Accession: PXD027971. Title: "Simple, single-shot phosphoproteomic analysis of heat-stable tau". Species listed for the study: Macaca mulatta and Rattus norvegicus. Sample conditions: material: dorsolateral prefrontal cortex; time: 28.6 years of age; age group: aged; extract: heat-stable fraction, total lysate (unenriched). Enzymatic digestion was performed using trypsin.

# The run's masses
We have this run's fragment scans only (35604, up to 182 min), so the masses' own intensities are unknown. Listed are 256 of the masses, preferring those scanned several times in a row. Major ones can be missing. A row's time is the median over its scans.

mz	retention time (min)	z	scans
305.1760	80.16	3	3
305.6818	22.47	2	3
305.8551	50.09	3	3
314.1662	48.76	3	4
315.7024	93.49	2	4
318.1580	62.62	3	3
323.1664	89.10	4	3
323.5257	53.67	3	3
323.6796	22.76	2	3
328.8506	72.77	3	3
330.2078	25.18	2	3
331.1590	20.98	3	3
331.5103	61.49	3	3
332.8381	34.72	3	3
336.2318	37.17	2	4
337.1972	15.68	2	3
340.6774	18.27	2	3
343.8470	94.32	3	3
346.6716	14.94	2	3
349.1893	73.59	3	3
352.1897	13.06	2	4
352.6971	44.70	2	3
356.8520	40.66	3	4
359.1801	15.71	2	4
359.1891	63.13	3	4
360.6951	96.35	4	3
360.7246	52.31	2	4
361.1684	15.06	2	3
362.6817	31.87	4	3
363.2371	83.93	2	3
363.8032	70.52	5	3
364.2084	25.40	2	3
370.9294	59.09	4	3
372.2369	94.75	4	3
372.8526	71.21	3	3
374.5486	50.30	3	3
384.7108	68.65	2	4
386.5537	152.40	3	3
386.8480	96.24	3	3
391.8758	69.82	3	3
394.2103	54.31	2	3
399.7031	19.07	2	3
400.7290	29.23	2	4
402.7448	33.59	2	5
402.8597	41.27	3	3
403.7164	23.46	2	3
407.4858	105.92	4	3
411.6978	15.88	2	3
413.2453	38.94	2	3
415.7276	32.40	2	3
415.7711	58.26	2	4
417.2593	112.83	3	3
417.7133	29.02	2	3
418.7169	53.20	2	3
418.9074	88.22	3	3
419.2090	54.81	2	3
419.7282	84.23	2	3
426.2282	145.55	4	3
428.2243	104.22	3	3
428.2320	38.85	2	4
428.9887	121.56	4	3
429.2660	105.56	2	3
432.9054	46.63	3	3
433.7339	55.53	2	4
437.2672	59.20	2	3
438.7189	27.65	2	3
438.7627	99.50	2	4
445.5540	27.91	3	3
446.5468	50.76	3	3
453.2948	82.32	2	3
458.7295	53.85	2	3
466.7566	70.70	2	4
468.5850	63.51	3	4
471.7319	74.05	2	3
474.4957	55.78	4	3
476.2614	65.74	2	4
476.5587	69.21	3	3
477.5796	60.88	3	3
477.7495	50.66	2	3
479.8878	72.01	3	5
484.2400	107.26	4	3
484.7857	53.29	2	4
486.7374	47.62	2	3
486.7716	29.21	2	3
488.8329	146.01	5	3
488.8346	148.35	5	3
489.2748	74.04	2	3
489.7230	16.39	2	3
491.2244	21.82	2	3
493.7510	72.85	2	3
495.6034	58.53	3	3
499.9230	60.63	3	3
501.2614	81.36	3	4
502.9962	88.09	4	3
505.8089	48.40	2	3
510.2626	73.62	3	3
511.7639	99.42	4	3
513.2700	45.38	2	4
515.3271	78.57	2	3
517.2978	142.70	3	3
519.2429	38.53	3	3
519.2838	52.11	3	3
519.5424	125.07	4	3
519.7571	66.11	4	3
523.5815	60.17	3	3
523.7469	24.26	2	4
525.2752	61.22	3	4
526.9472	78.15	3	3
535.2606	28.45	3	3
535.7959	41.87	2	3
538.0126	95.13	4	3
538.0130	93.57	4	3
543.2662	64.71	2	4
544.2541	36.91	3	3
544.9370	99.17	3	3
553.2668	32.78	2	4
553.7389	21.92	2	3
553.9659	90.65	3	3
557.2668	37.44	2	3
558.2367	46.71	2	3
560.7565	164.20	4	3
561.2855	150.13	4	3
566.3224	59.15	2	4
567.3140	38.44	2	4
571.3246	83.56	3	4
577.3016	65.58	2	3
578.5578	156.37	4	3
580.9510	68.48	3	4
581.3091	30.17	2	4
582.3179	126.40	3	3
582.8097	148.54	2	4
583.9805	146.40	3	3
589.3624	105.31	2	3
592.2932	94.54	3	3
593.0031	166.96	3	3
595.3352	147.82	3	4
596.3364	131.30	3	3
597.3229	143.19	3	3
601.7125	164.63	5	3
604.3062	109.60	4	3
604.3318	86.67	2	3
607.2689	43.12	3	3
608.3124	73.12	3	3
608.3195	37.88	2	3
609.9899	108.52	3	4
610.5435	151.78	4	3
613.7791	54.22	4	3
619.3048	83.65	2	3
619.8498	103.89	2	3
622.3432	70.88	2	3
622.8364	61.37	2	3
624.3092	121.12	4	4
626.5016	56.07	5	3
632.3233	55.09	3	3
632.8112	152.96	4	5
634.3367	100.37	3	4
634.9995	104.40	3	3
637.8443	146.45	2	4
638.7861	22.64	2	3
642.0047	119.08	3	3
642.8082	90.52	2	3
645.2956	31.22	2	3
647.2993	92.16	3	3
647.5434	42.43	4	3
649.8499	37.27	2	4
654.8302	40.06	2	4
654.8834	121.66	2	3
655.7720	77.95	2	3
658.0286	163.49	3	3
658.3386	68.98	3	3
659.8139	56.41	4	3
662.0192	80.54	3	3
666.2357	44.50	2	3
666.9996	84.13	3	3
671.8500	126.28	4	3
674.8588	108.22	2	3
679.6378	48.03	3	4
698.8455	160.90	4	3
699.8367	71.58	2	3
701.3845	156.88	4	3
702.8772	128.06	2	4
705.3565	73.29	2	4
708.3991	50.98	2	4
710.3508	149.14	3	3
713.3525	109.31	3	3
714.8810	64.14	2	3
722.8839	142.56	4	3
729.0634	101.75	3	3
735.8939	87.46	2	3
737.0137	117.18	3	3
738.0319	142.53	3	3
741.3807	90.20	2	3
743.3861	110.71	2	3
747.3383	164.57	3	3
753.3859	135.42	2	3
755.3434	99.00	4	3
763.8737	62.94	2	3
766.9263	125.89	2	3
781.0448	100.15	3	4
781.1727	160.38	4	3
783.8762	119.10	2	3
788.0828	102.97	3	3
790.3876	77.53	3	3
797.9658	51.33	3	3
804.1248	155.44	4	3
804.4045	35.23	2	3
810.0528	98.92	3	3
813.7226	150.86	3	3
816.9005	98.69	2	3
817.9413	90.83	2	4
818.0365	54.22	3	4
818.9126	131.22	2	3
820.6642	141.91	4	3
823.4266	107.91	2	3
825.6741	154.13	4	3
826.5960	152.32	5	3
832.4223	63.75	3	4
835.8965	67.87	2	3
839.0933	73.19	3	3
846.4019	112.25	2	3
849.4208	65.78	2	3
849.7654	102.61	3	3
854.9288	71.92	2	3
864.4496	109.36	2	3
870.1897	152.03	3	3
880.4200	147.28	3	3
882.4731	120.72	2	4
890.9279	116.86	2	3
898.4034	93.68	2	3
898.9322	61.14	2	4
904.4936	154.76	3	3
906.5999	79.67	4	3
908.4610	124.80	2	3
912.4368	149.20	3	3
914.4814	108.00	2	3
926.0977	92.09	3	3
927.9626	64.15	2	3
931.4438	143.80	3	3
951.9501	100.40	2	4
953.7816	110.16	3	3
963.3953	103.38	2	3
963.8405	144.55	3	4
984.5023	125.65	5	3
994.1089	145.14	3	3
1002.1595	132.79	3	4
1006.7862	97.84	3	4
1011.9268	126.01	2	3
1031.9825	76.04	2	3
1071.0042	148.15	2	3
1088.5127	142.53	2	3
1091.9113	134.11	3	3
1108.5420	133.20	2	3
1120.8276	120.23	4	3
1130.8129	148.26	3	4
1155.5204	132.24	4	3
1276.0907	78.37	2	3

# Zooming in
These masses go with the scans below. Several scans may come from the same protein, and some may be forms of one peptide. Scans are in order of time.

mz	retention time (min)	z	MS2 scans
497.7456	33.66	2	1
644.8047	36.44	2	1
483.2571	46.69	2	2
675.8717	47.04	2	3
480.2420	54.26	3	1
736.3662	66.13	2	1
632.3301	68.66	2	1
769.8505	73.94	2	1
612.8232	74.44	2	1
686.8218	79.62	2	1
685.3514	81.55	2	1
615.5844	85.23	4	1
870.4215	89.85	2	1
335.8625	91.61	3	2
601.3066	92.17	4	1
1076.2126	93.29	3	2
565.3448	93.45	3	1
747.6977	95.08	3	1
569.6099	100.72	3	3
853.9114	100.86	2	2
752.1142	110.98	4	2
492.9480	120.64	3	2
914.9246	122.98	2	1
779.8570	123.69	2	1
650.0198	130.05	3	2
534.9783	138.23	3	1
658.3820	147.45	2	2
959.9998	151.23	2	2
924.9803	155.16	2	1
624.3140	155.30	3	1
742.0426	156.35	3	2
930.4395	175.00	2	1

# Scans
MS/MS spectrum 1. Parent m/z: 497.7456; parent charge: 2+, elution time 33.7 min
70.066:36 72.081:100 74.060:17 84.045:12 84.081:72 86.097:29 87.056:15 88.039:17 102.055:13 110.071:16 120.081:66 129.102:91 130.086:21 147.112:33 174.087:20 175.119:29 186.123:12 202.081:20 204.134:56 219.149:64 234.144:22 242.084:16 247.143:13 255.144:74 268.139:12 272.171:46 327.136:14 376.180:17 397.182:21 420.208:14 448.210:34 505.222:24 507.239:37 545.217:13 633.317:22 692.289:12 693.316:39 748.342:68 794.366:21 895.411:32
Ranked matches:
* VFDKEGDGK - confident
Fragment assignments: imm(V) (72.081), y_1-18 (129.102), imm(K-17) (84.081), y_7 (748.342), imm(F) (120.081), a_2 (219.149), y_2 (204.134), y_8^2+ (448.210), y_1 (147.112), y_8 (895.411), y_5 (505.222), y_6 (633.317), y_1-17 (130.086), imm(D) (88.039), y_4 (376.180), b_2 (247.143), imm(E) (102.055), imm(E-18) (84.045), y_2-18 (186.123)
Likely also present: NSTWSGESK (2+), giving b_2 (202.081), y_2 (234.144), y_4 (420.208), y_5 (507.239), y_6 (693.316), y_7 (794.366)

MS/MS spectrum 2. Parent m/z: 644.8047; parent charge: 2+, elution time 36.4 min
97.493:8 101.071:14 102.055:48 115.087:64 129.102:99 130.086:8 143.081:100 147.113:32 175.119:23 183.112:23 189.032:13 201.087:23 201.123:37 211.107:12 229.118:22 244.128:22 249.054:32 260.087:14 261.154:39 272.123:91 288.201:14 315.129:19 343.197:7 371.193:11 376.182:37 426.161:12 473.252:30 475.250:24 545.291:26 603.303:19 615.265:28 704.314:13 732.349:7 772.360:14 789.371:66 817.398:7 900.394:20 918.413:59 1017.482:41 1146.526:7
Ranked matches:
* AAEVEGEQVDNK - confident
Fragment assignments: b_2 (143.081), y_1-18 (129.102), b_3 (272.123), y_7 (789.371), a_2 (115.087), y_8 (918.413), imm(E) (102.055), y_9 (1017.482), y_2 (261.154), y_3 (376.182), internal EV-28 (201.123), y_1 (147.113), y_4 (475.250), internal AE (201.087), a_3 (244.128), internal EV (229.118), y_8-18 (900.394), y_5 (603.303), internal GEQ (315.129), imm(Q) (101.071), internal EV-18 (211.107), b_4 (371.193), y_1-17 (130.086), y_10 (1146.526), a_4 (343.197), y_6 (732.349)

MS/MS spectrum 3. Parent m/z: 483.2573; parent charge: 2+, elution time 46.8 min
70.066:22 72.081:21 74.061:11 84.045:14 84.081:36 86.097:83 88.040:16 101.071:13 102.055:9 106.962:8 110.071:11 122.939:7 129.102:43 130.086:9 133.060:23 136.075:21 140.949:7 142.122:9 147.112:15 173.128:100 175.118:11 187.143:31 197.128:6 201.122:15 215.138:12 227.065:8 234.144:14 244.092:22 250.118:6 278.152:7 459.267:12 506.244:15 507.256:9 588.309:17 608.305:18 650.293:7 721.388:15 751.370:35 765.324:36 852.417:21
Ranked matches:
* ITYEQGVR - confident
Fragment assignments: imm(L/I) (86.097), y_6 (751.370), a_2 (187.143), y_7 (852.417), imm(V) (72.081), imm(Y) (136.075), y_5 (588.309), imm(E-18) (84.045), imm(Q) (101.071), b_2 (215.138), y_4 (459.267), imm(T) (74.061), y_1 (175.118), imm(E) (102.055), b_2-18 (197.128)

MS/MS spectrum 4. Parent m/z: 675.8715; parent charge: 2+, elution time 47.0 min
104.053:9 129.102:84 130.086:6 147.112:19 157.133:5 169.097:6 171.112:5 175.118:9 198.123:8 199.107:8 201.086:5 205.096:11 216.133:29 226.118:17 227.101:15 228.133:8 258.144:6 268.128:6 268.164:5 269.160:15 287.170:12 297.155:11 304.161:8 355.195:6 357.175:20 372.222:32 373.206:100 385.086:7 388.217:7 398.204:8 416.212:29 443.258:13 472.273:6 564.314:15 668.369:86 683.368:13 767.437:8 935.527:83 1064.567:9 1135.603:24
Ranked matches:
* SKAEPAVPQAPQK - confident
Fragment assignments: y_6 (668.369), y_1-18 (129.102), y_9 (935.527), y_3 (372.222), b_2 (216.133), b_4 (416.212), y_11 (1135.603), y_1 (147.112), internal PQ (226.118), b_3-18 (269.160), internal PAVPQA (564.314), internal EP (227.101), b_7 (683.368), y_4 (443.258), b_3 (287.170), internal PQA (297.155), y_10 (1064.567), b_2-17 (199.107), b_4-18 (398.204), y_7 (767.437), b_2-18 (198.123), a_4 (388.217), internal PA (169.097), y_3-17 (355.195), y_1-17 (130.086), y_2-17 (258.144), internal AV (171.112), internal AE (201.086), internal PAV (268.164)

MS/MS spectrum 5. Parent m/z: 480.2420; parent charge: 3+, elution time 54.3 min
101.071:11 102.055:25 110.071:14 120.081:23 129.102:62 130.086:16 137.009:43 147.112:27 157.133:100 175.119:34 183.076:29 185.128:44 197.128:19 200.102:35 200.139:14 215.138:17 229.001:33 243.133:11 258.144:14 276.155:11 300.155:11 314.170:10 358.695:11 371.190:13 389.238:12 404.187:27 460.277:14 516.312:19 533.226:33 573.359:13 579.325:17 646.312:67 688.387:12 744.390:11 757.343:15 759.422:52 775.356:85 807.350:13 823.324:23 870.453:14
Ranked matches: unassigned

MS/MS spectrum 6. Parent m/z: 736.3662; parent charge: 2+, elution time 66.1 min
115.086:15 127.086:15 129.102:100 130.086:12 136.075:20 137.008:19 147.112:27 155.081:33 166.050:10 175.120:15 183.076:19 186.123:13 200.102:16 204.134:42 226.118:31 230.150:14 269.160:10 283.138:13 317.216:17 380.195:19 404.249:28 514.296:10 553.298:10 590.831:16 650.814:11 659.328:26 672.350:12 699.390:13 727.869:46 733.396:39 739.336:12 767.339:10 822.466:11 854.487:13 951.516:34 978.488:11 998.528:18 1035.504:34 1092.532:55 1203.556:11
Ranked matches:
* PGPQGGGSTPTMSLGK - confident
Fragment assignments: y_1-18 (129.102), y_12 (1092.532), y_2 (204.134), y_7 (733.396), y_11 (1035.504), b_2 (155.081), internal PQ (226.118), y_4 (404.249), y_1 (147.112), y_14^2+ (659.328), b_4 (380.195), y_3 (317.216), a_2 (127.086), internal GPQ (283.138), y_2-18 (186.123), y_1-17 (130.086), b_9 (739.336), y_13-17 (1203.556), y_10 (978.488), y_14-17^2+ (650.814)

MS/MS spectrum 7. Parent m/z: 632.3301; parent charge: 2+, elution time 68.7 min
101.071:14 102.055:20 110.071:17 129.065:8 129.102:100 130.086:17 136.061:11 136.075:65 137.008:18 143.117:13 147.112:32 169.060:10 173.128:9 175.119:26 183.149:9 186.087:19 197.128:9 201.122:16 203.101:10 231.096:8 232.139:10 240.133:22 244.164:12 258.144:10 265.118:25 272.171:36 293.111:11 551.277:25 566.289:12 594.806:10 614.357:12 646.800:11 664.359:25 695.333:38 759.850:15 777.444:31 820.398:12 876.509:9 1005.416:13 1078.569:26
Ranked matches:
* GQSDVLLSTTSR - confident
Fragment assignments: y_7 (777.444), y_1 (175.119), y_10 (1078.569), y_5 (551.277), y_6 (664.359), b_2 (186.087), imm(Q) (101.071), y_11-18^2+ (594.806), b_2-17 (169.060), y_8 (876.509)

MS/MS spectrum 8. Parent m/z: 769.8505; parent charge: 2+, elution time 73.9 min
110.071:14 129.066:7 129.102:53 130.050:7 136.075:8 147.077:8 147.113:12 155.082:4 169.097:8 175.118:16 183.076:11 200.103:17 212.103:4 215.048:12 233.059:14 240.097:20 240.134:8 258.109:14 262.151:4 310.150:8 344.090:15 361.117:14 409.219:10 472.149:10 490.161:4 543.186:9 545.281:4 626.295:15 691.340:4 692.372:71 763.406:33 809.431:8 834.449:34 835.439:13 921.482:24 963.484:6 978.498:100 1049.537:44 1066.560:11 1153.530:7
Ranked matches:
* ECEQAGSAAPSVFSR - confident
Fragment assignments: y_10 (978.498), y_6 (692.372), y_11 (1049.537), y_8 (834.449), y_7 (763.406), y_9 (921.482), internal EQ-18 (240.097), internal QA (200.103), y_1 (175.118), b_3-18 (344.090), internal EQ (258.109), b_2 (233.059), internal CEQ (361.117), b_2-18 (215.048), y_3 (409.219), b_4-18 (472.149), b_5-18 (543.186), internal AAP (240.134), internal AP (169.097), internal AG (129.066), b_4 (490.161), y_2 (262.151)

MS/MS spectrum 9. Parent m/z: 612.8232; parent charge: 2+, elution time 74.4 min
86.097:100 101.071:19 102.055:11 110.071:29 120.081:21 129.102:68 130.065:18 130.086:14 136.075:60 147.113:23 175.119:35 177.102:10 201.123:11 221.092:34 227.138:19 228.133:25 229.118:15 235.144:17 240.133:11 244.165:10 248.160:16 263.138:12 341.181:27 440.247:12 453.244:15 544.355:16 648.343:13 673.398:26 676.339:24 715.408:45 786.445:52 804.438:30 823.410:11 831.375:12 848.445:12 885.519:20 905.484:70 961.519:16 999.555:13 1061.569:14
Ranked matches:
* YGVTMEQIKR - confident
Fragment assignments: imm(L/I) (86.097), y_7 (905.484), imm(Y) (136.075), y_1 (175.119), b_2 (221.092), y_6 (804.438), y_5 (673.398), imm(Q) (101.071), y_4 (544.355), y_7^2+ (453.244), y_9 (1061.569), imm(E) (102.055)

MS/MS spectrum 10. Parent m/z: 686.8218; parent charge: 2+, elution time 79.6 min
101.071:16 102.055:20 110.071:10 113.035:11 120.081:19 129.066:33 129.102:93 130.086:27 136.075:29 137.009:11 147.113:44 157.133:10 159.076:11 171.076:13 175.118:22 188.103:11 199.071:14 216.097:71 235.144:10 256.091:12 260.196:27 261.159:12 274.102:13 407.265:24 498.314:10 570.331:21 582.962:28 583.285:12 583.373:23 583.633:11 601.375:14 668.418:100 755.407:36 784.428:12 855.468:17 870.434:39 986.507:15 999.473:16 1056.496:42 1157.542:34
Ranked matches:
* TNTGEDGQYFLK - confident
Fragment assignments: y_1-18 (129.102), b_2 (216.097), y_1 (147.113), y_9 (1056.496), y_7 (870.434), y_6 (755.407), y_10 (1157.542), imm(Y) (136.075), y_1-17 (130.086), y_2 (260.196), y_3 (407.265), y_4 (570.331), imm(E) (102.055), imm(F) (120.081), imm(Q) (101.071), y_8 (999.473), b_2-17 (199.071), internal FL (261.159), a_2 (188.103), internal TG (159.076)

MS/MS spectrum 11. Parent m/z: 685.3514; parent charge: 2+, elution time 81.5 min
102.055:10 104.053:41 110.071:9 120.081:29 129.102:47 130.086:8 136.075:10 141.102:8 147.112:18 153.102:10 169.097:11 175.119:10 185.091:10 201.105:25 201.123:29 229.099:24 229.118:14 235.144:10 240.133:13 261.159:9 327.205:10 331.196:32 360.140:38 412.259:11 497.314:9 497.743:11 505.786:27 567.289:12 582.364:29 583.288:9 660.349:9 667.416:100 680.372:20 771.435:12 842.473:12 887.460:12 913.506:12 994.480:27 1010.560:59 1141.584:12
Ranked matches:
* MPMPAAAQQLPSK - confident
Fragment assignments: y_10 (1010.560), y_1-18 (129.102), imm(M) (104.053), b_3 (360.140), y_3 (331.196), y_10^2+ (505.786), a_2 (201.105), b_2 (229.099), y_1 (147.112), internal PAA (240.133), y_8 (842.473), y_7 (771.435), y_9 (913.506), internal PAAAQQ (567.289), y_1-17 (130.086)

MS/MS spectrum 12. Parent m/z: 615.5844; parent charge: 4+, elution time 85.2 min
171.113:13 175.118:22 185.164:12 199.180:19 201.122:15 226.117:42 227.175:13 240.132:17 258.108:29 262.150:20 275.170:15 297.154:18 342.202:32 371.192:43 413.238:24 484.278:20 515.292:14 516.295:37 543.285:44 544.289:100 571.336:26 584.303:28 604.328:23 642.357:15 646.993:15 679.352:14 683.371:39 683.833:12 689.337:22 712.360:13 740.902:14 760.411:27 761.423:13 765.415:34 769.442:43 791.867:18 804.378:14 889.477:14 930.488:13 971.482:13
Ranked matches:
* SKAEPAVPQAPQKTQEPPIDLSK - possible
Fragment assignments: y_7 (769.442), b_7 (683.371), b_6 (584.303), y_13^2+ (740.902)

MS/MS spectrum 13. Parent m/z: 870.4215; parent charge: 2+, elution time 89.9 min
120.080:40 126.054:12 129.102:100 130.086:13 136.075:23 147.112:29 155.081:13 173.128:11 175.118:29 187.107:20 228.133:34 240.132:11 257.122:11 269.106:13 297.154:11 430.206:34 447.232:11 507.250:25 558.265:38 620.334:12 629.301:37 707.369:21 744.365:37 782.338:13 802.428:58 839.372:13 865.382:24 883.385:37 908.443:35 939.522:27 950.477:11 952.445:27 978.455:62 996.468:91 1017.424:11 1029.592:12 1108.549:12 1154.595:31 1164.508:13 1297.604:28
Ranked matches:
* SAATAENHTIPGFQQAP - probable
Fragment assignments: b_10 (996.468), b_10-18 (978.455), imm(F) (120.080), internal PGFQQ (558.265), b_9 (883.385), internal PGFQQA (629.301), y_7 (744.365), internal PGFQ (430.206), b_13 (1297.604), b_9-18 (865.382), y_2 (187.107), b_8 (782.338), y_3-18 (297.154)

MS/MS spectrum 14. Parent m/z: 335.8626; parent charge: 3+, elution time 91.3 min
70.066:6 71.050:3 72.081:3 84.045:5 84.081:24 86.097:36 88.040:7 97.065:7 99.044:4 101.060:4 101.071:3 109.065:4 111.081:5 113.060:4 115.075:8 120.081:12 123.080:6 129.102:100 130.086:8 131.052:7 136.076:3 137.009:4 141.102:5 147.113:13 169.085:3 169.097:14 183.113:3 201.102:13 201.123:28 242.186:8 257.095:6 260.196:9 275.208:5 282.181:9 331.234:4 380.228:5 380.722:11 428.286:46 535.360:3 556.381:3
Ranked matches:
* DLQNFLKK - probable
Fragment assignments: y_1-18 (129.102), imm(L/I) (86.097), a_2 (201.123), imm(K-17) (84.081), y_1 (147.113), imm(F) (120.081), y_6-17^2+ (380.722), y_1-17 (130.086), a_1 (88.040), y_2 (275.208), imm(Q-17) (84.045), y_4 (535.360), imm(Q) (101.071)

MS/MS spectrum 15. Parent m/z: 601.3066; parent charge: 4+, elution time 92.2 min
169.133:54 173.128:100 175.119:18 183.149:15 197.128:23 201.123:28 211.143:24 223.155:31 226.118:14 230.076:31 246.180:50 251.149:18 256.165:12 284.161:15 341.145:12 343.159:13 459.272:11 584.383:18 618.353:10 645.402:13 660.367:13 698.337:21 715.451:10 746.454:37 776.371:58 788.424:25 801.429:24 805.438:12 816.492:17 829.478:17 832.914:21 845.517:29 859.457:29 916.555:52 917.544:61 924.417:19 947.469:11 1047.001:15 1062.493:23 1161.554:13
Ranked matches:
* IPVPQDKYTAQVDAEEKEDVK - probable
Fragment assignments: y_2 (246.180), b_2 (211.143), y_9 (1062.493), y_18^3+ (698.337), y_18^2+ (1047.001), a_2 (183.149), y_10 (1161.554), y_8 (947.469)

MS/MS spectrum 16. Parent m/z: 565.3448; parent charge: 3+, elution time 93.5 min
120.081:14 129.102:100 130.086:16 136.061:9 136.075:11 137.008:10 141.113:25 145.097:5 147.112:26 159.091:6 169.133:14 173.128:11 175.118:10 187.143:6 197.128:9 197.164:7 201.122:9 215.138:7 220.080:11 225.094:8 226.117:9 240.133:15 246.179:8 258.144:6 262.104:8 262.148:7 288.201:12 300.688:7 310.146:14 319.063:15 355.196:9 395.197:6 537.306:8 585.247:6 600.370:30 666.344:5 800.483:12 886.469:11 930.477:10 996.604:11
Ranked matches:
* KIQAEKPVSIPSAVVK - probable
Fragment assignments: y_1-18 (129.102), y_6 (600.370), y_1 (147.112), y_1-17 (130.086), internal SAV-18 (240.133), y_8 (800.483), y_3^2+ (173.128), y_10 (996.604), internal EKP (355.196), y_2 (246.179), y_6^2+ (300.688), internal SAV (258.144)

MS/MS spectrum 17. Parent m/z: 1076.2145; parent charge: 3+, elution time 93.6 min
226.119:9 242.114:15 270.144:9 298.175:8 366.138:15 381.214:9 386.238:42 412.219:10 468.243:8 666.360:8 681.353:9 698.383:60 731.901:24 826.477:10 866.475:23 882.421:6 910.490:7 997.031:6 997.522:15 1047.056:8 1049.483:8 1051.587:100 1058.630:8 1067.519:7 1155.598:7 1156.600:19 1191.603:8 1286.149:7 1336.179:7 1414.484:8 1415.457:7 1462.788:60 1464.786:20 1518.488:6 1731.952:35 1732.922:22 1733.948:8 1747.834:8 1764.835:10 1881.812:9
Ranked matches:
* ATSPLSTSTASMVSSSPATPSNIPQKPSQPAAK - probable
Fragment assignments: y_10 (1051.587), y_7 (698.383), y_14 (1462.788), y_4 (386.238), y_17 (1731.952), y_14^2+ (731.901), y_17^2+ (866.475), b_3-18 (242.114), y_8 (826.477), b_19 (1764.835), internal PSNI (412.219), y_7-17 (681.353), internal PQ (226.119), internal PAT (270.144), internal SPL (298.175), internal PQKPSQ (666.360), y_23^2+ (1155.598), y_20^2+ (997.031)

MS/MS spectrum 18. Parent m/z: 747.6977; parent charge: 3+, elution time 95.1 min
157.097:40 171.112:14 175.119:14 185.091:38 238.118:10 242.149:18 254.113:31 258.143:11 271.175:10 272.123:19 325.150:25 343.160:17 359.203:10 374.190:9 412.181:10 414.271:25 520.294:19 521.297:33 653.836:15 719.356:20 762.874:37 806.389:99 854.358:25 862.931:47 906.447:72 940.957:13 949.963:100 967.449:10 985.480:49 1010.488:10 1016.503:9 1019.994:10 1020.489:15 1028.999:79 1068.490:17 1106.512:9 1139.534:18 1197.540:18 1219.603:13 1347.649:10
Ranked matches:
* SPSASSLSSMSSVASSVSSRPSR - confident
Fragment assignments: y_19^2+ (949.963), y_16^2+ (806.389), y_21^2+ (1028.999), y_18^2+ (906.447), y_20^2+ (985.480), y_17^2+ (862.931), a_2 (157.097), b_2 (185.091), y_15^2+ (762.874), b_3-18 (254.113), b_4-18 (325.150), y_14^2+ (719.356), b_3 (272.123), b_4 (343.160), y_21-17^2+ (1020.489), y_13^2+ (653.836), y_1 (175.119), internal VA (171.112), y_19-18^2+ (940.957), internal SVA (258.143), y_21-18^2+ (1019.994), b_5-18 (412.181), y_3 (359.203), y_10-17 (1016.503)

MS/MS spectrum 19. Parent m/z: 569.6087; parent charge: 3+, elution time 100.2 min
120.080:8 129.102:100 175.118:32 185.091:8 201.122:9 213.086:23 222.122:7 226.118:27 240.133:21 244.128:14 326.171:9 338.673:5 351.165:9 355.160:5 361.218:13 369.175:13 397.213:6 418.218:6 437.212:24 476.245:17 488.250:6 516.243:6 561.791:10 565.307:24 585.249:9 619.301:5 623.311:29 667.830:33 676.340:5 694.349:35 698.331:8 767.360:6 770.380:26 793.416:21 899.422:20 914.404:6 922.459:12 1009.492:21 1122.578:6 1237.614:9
Ranked matches:
* [+42.0106]-SDKPDLSEVEKFDR - probable
Fragment assignments: y_5 (694.349), y_11^2+ (667.830), y_1 (175.118), y_4 (565.307), y_3 (437.212), internal PD (213.086), y_8 (1009.492), y_6 (793.416), internal DK (244.128), y_7 (922.459), y_9^2+ (561.791), internal PDL (326.171), b_5 (585.249), internal LS (201.122), imm(F) (120.080), b_6 (698.331), internal PD-28 (185.091), b_8 (914.404), b_7-18 (767.360), y_9 (1122.578), y_6^2+ (397.213), y_5-18 (676.340), y_5-18^2+ (338.673), b_3-18 (355.160), y_10^2+ (619.301)

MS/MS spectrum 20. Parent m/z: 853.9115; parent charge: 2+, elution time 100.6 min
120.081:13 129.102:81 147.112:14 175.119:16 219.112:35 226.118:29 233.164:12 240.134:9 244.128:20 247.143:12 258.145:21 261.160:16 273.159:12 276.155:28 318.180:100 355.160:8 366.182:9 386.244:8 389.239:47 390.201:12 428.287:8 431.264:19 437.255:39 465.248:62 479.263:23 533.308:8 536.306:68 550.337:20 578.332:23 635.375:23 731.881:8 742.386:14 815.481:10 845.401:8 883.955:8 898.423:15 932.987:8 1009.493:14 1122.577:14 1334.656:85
The same neutral mass as scan 19, at another charge and at about the same time. Shared peaks include that scan's y_1, y_8 and y_9.
Ranked matches:
* [+42.0106]-SDKPDLSEVEKFDR - probable
Fragment assignments: y_11 (1334.656), y_1 (175.119), y_8 (1009.493), y_9 (1122.577), imm(F) (120.081), p-17^2+ (845.401), b_3-18 (355.160), y_12^2+ (731.881)

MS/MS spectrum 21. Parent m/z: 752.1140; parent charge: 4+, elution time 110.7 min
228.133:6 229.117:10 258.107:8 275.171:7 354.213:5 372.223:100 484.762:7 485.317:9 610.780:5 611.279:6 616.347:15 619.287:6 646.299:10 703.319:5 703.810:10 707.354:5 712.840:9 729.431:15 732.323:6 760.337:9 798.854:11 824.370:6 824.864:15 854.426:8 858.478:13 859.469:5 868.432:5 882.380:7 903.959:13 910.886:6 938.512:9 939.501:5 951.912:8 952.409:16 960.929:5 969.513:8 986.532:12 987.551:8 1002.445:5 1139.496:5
Ranked matches:
* GRGGPPGQFHDNAN[+0.9840]GGQNGTVQEIMIPAGK - likely
* GRGGPPGQFHDNANGGQN[+0.9840]GTVQEIMIPAGK - unlikely
Too few site-determining ions to place the modification firmly.
Fragment assignments, taking the likeliest candidate: y_4 (372.223), b_20-17^2+ (952.409), b_17^2+ (824.864), y_6 (616.347), y_7 (729.431), y_8 (858.478), y_9 (986.532), b_13^2+ (646.299), b_14^2+ (703.810), b_20-18^2+ (951.912), internal QE (258.107), b_9 (854.426), y_9-17 (969.513), y_9-18^2+ (484.762), y_3 (275.171), b_15^2+ (732.323), b_12^2+ M+1 (611.279), internal VQ (228.133), y_4-18 (354.213), b_12^2+ (610.780), b_8 (707.354)

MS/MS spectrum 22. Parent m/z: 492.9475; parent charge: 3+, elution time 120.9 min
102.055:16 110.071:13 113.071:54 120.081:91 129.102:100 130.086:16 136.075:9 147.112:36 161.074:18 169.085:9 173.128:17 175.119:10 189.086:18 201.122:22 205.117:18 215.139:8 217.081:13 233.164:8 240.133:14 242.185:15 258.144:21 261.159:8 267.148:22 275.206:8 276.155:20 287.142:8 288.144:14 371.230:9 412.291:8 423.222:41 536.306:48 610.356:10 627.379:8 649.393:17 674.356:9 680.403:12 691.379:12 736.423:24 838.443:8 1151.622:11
Ranked matches:
* IKELEQSLLFEK - confident
Fragment assignments: y_1-18 (129.102), imm(F) (120.081), y_4 (536.306), y_3 (423.222), y_1 (147.112), y_6 (736.423), internal SL (201.122), y_2-18 (258.144), y_2 (276.155), internal SL-28 (173.128), y_5 (649.393), y_1-17 (130.086), imm(E) (102.055), b_2 (242.185), b_3 (371.230), internal LF-28 (233.164), internal LF (261.159)

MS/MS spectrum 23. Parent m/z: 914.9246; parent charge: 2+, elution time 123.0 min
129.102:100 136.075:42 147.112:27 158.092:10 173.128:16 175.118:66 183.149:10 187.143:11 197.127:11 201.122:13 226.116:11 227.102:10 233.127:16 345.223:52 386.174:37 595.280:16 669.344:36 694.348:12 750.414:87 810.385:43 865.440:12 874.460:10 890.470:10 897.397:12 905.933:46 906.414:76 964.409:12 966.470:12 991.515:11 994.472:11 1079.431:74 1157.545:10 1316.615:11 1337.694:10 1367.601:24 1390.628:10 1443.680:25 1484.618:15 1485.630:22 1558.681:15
Ranked matches:
* NRDQGTYEDYLEGLR - confident
Fragment assignments: y_6 (750.414), p-17^2+ (906.414), b_9 (1079.431), y_1 (175.118), y_3 (345.223), p-18^2+ (905.933), imm(Y) (136.075), b_3 (386.174), y_12 (1443.680), b_12 M+1 (1485.630), y_13 (1558.681), b_12 (1484.618), y_7 (865.440), b_8 (964.409), y_8 (994.472), y_9 (1157.545), y_1-17 (158.092)

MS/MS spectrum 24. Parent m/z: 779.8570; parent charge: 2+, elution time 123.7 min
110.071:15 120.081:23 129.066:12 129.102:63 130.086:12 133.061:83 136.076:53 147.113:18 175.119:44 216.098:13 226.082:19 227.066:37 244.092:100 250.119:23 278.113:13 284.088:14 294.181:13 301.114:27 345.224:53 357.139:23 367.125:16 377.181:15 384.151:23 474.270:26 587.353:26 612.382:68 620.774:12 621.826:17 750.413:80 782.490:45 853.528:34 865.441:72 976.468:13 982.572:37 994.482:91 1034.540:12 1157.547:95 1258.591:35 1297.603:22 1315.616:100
Compared with scan 23, the neutral mass is about 270.14 Da lighter. Shared peaks include scan 23's y_1, y_3, y_6, y_7, y_8 and y_9.
Ranked matches:
* DQGTYEDYLEGLR - confident
Fragment assignments: b_2 (244.092), y_11 (1315.616), y_9 (1157.547), y_8 (994.482), y_6 (750.413), y_7 (865.441), imm(Y) (136.076), y_3 (345.224), y_1 (175.119), b_2-17 (227.066), y_10 (1258.591), b_3 (301.114), y_5 (587.353), y_4 (474.270), b_4-18 (384.151), y_11-18 (1297.603), b_2-18 (226.082), b_3-17 (284.088), a_2 (216.098), y_8-18 (976.468)

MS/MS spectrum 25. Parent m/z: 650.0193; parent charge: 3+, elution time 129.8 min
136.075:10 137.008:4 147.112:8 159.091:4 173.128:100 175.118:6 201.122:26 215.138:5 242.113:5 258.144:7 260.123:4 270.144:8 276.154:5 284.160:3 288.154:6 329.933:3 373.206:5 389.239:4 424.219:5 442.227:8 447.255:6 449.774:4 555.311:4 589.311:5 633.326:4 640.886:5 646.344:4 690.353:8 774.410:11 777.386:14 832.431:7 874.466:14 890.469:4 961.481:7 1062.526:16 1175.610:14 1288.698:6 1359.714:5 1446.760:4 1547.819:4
Ranked matches:
* SISLTSALLTEKDAELEK - possible
* SISITSALLTEKDAELEK - possible
These differ only by I and L, which have the same mass.
Fragment assignments, taking the likeliest candidate: a_2 (173.128), b_2 (201.122), y_9 (1062.526), y_10 (1175.610), y_16^2+ (874.466), y_14^2+ (774.410), y_1 (147.112), b_3-18 (270.144), y_7 (832.431), y_2-18 (258.144), y_8 (961.481), b_3 (288.154), y_11 (1288.698), b_6 (589.311), internal LTSA (373.206), internal TSA-18 (242.113), y_2 (276.154), internal LT (215.138), y_3 (389.239), internal TSA (260.123), y_13 (1446.760), y_14 (1547.819)

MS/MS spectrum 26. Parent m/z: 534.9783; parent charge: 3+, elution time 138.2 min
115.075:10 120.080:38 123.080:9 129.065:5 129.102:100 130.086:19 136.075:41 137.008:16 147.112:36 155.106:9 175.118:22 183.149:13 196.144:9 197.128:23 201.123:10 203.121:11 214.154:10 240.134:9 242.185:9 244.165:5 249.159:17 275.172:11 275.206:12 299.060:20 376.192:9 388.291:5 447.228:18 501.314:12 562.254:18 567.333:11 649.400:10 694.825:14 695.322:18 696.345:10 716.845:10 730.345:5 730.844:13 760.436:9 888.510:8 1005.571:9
Ranked matches:
* QLVEKDLQNFLKK - confident
Fragment assignments: y_1-18 (129.102), imm(F) (120.080), y_1 (147.112), y_1-17 (130.086), y_2 (275.206), y_9^2+ (567.333), a_2 (214.154), b_6-17 (696.345), y_5 (649.400), y_8 (1005.571), y_6-17 (760.436), y_3 (388.291)

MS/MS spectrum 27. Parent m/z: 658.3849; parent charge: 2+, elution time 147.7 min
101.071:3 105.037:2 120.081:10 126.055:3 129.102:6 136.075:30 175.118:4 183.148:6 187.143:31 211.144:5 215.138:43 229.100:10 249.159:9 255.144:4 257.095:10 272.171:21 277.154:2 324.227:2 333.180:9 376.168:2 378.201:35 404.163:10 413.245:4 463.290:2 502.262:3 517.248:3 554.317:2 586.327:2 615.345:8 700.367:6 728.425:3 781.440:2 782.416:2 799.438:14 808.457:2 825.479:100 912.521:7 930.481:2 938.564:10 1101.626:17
Ranked matches:
* TLYIPILTEPR - confident
Fragment assignments: y_7 (825.479), b_2 (215.138), b_3 (378.201), a_2 (187.143), imm(Y) (136.075), y_2 (272.171), y_9 (1101.626), y_8 (938.564), internal LY-28 (249.159), y_5 (615.345), internal IP-28 (183.148), internal IP (211.144), y_7^2+ (413.245), y_1 (175.118), y_2-17 (255.144), y_4 (502.262), y_6 (728.425), internal LY (277.154), y_7-17 (808.457), internal IPI (324.227), internal PILTE (554.317)

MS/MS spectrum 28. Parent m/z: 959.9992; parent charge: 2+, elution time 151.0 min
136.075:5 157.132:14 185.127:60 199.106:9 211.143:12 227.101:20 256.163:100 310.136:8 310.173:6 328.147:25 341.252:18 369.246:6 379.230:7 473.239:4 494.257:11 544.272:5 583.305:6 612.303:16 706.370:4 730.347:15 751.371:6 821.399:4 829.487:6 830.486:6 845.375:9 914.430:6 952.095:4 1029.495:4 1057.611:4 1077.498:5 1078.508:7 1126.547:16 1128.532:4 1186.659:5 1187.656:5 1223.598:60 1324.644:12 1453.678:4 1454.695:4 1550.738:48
Ranked matches:
* LAALPETPPAIDWAYYK - confident
Fragment assignments: b_3 (256.163), b_2 (185.127), y_10 (1223.598), y_13 (1550.738), internal PET (328.147), internal PE (227.101), a_4 (341.252), y_10^2+ (612.303), y_9 (1126.547), y_5 (730.347), a_2 (157.132), y_11 (1324.644), internal LP (211.143), internal PPAID (494.257), internal TP (199.106), y_6 (845.375), internal PET-18 (310.136), internal PPAI (379.230), b_4 (369.246), y_2 (310.173), imm(Y) (136.075), y_4 (544.272), y_3 (473.239), y_8 (1029.495), y_12 (1453.678)

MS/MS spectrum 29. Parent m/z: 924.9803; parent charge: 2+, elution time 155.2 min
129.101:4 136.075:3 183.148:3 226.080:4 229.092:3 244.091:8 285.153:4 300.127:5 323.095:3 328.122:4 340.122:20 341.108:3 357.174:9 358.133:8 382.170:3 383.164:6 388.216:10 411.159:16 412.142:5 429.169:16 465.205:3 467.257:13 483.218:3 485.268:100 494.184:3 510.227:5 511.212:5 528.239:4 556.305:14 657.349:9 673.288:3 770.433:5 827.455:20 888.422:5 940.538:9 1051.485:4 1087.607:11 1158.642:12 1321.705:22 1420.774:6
Ranked matches:
* ENNAVYAFLGLTAPPGSK - confident
Fragment assignments: y_5 (485.268), y_13 (1321.705), b_3-18 (340.122), y_9 (827.455), b_4 (429.169), b_4-18 (411.159), y_6 (556.305), y_5-18 (467.257), y_12 (1158.642), y_11 (1087.607), y_4 (388.216), y_10 (940.538), y_7 (657.349), b_3 (358.133), b_2 (244.091), y_14 (1420.774), b_5-18 (510.227), b_4-17 (412.142), internal NNA (300.127), b_5-17 (511.212), y_8 (770.433), b_5 (528.239), y_1-18 (129.101), b_2-18 (226.080), internal NAV (285.153), imm(Y) (136.075), internal YAF (382.170), internal NN (229.092), b_6-18 (673.288), b_3-17 (341.108)

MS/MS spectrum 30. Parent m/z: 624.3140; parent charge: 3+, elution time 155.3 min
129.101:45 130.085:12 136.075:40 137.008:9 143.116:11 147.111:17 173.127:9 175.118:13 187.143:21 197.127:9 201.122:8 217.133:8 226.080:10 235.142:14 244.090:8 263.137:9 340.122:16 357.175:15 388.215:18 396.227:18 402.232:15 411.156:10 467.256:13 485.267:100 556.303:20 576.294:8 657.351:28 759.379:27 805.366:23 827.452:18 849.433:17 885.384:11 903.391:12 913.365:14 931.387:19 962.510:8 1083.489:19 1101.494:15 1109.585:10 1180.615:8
Ranked matches: not identified

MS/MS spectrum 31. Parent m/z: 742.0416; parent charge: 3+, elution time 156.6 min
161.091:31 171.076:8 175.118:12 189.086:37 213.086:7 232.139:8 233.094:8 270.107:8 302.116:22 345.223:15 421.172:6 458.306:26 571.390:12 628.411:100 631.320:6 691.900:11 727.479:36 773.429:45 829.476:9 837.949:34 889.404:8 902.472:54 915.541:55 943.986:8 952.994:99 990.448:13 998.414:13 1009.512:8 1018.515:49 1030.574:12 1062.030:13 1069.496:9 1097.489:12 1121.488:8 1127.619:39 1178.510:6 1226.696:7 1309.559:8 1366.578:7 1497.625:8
Ranked matches:
* TSMTEEYRVPDGMVGLIIGR - confident
Fragment assignments: y_6 (628.411), y_17^2+ (952.994), y_9 (915.541), y_16^2+ (902.472), y_18^2+ (1018.515), y_14^2+ (773.429), y_11 (1127.619), b_2 (189.086), y_7 (727.479), y_15^2+ (837.949), a_2 (161.091), y_4 (458.306), b_3-18 (302.116), y_3 (345.223), y_19^2+ (1062.030), b_8 (998.414), y_10 (1030.574), b_9 (1097.489), y_1 (175.118), y_5 (571.390), y_13^2+ (691.900), a_9 (1069.496), y_2 (232.139), b_13 (1497.625), y_18-18^2+ (1009.512), internal PDG (270.107), internal MT (233.094), b_11 (1309.559), b_2-18 (171.076), y_17-18^2+ (943.986), internal PD (213.086), y_12 (1226.696), b_12 (1366.578), b_4 (421.172)

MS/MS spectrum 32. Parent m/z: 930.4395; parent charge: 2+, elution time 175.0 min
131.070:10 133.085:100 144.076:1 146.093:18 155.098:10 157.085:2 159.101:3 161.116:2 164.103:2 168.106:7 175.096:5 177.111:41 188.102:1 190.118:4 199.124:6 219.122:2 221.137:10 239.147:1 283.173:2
Ranked matches: no reliable match

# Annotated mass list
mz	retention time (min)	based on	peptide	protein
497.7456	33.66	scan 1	VFDKEGDGK	MYL6B
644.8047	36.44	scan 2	AAEVEGEQVDNK	LETM1
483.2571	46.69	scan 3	ITYEQGVR	NOVA1
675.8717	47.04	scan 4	SKAEPAVPQAPQK	MYL6B
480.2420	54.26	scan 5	unassigned	-
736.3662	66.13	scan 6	PGPQGGGSTPTMSLGK	CDC42EP1
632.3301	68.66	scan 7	GQSDVLLSTTSR	Aftiphilin clathrin-binding box domain-containing protein (G7NA67)
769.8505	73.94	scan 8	ECEQAGSAAPSVFSR	MUSTN1
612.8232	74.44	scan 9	YGVTMEQIKR	LYSMD1
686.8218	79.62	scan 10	TNTGEDGQYFLK	NOVA1
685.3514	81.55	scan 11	MPMPAAAQQLPSK	TTBK1
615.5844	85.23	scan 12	SKAEPAVPQAPQKTQEPPIDLSK (uncertain)	MYL6B, if the peptide is right
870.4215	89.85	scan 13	SAATAENHTIPGFQQAP	Steroid receptor RNA activator 1 (A0A8J8Y1Y9)
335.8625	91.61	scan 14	DLQNFLKK	S100A9
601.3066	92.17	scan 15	IPVPQDKYTAQVDAEEKEDVK	ATP5PD
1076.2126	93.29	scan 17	ATSPLSTSTASMVSSSPATPSNIPQKPSQPAAK	CAP-Gly domain-containing protein (G7N627)
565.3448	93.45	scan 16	KIQAEKPVSIPSAVVK	Reticulon (G7NCQ8)
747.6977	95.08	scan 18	SPSASSLSSMSSVASSVSSRPSR	CAP-Gly domain-containing protein (G7N627)
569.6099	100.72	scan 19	[+42.0106]-SDKPDLSEVEKFDR	TMSB15B
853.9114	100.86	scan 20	[+42.0106]-SDKPDLSEVEKFDR	TMSB15B
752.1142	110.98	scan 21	GRGGPPGQFHDNAN[+0.9840]GGQNGTVQEIMIPAGK (site uncertain)	KHSRP
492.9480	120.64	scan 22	IKELEQSLLFEK	CAP-Gly domain-containing protein (G7N627)
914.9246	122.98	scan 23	NRDQGTYEDYLEGLR	MYL6B
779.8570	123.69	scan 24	DQGTYEDYLEGLR	MYL6B
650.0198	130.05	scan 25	SISLTSALLTEKDAELEK (I or L uncertain)	CAP-Gly domain-containing protein (G7N627)
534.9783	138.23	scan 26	QLVEKDLQNFLKK	S100A9
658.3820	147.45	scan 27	TLYIPILTEPR	LYSMD1
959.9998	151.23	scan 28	LAALPETPPAIDWAYYK	ATP5PD
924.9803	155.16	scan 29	ENNAVYAFLGLTAPPGSK	SH3BGRL
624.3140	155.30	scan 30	unassigned	-
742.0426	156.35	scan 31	TSMTEEYRVPDGMVGLIIGR	KHSRP
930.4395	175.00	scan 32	unassigned	-

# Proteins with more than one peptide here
- Scans 1, 4, 23 and 24: 4 peptides of Myosin light chain 6B (MYL6B, A0A1D5QK52). These scans cover residues 35-47 and 138-161 of its 209 residues. Scan 12 may belong here too.
- Scans 3 and 10: 2 peptides of NOVA alternative splicing regulator 1 (NOVA1, H9FUY0). These scans cover residues 42-53 and 492-499 of its 507 residues.
- Scans 9 and 27: 2 peptides of LysM and putative peptidoglycan-binding domain-containing protein 1 (LYSMD1, H9Z8T1). These scans cover residues 57-66 and 81-91 of its 227 residues.
- Scans 14 and 26: 2 peptides of Protein S100 (S100A9, F7F8G8). These scans cover residues 39-51 of its 114 residues.
- Scans 15 and 28: 2 peptides of ATP synthase peripheral stalk subunit d, mitochondrial (ATP5PD, F6PTU2). These scans cover residues 42-58 and 79-99 of its 161 residues.
- Scans 17, 18, 22 and 25: 4 peptides of CAP-Gly domain-containing protein (EGK_04303, G7N627). These scans cover residues 145-177, 310-332, 477-488 and 1234-1251 of its 1438 residues.
- Scans 21 and 31: 2 peptides of Far upstream element-binding protein 2 (KHSRP, F7G3Z1). These scans cover residues 143-162 and 215-244 of its 711 residues.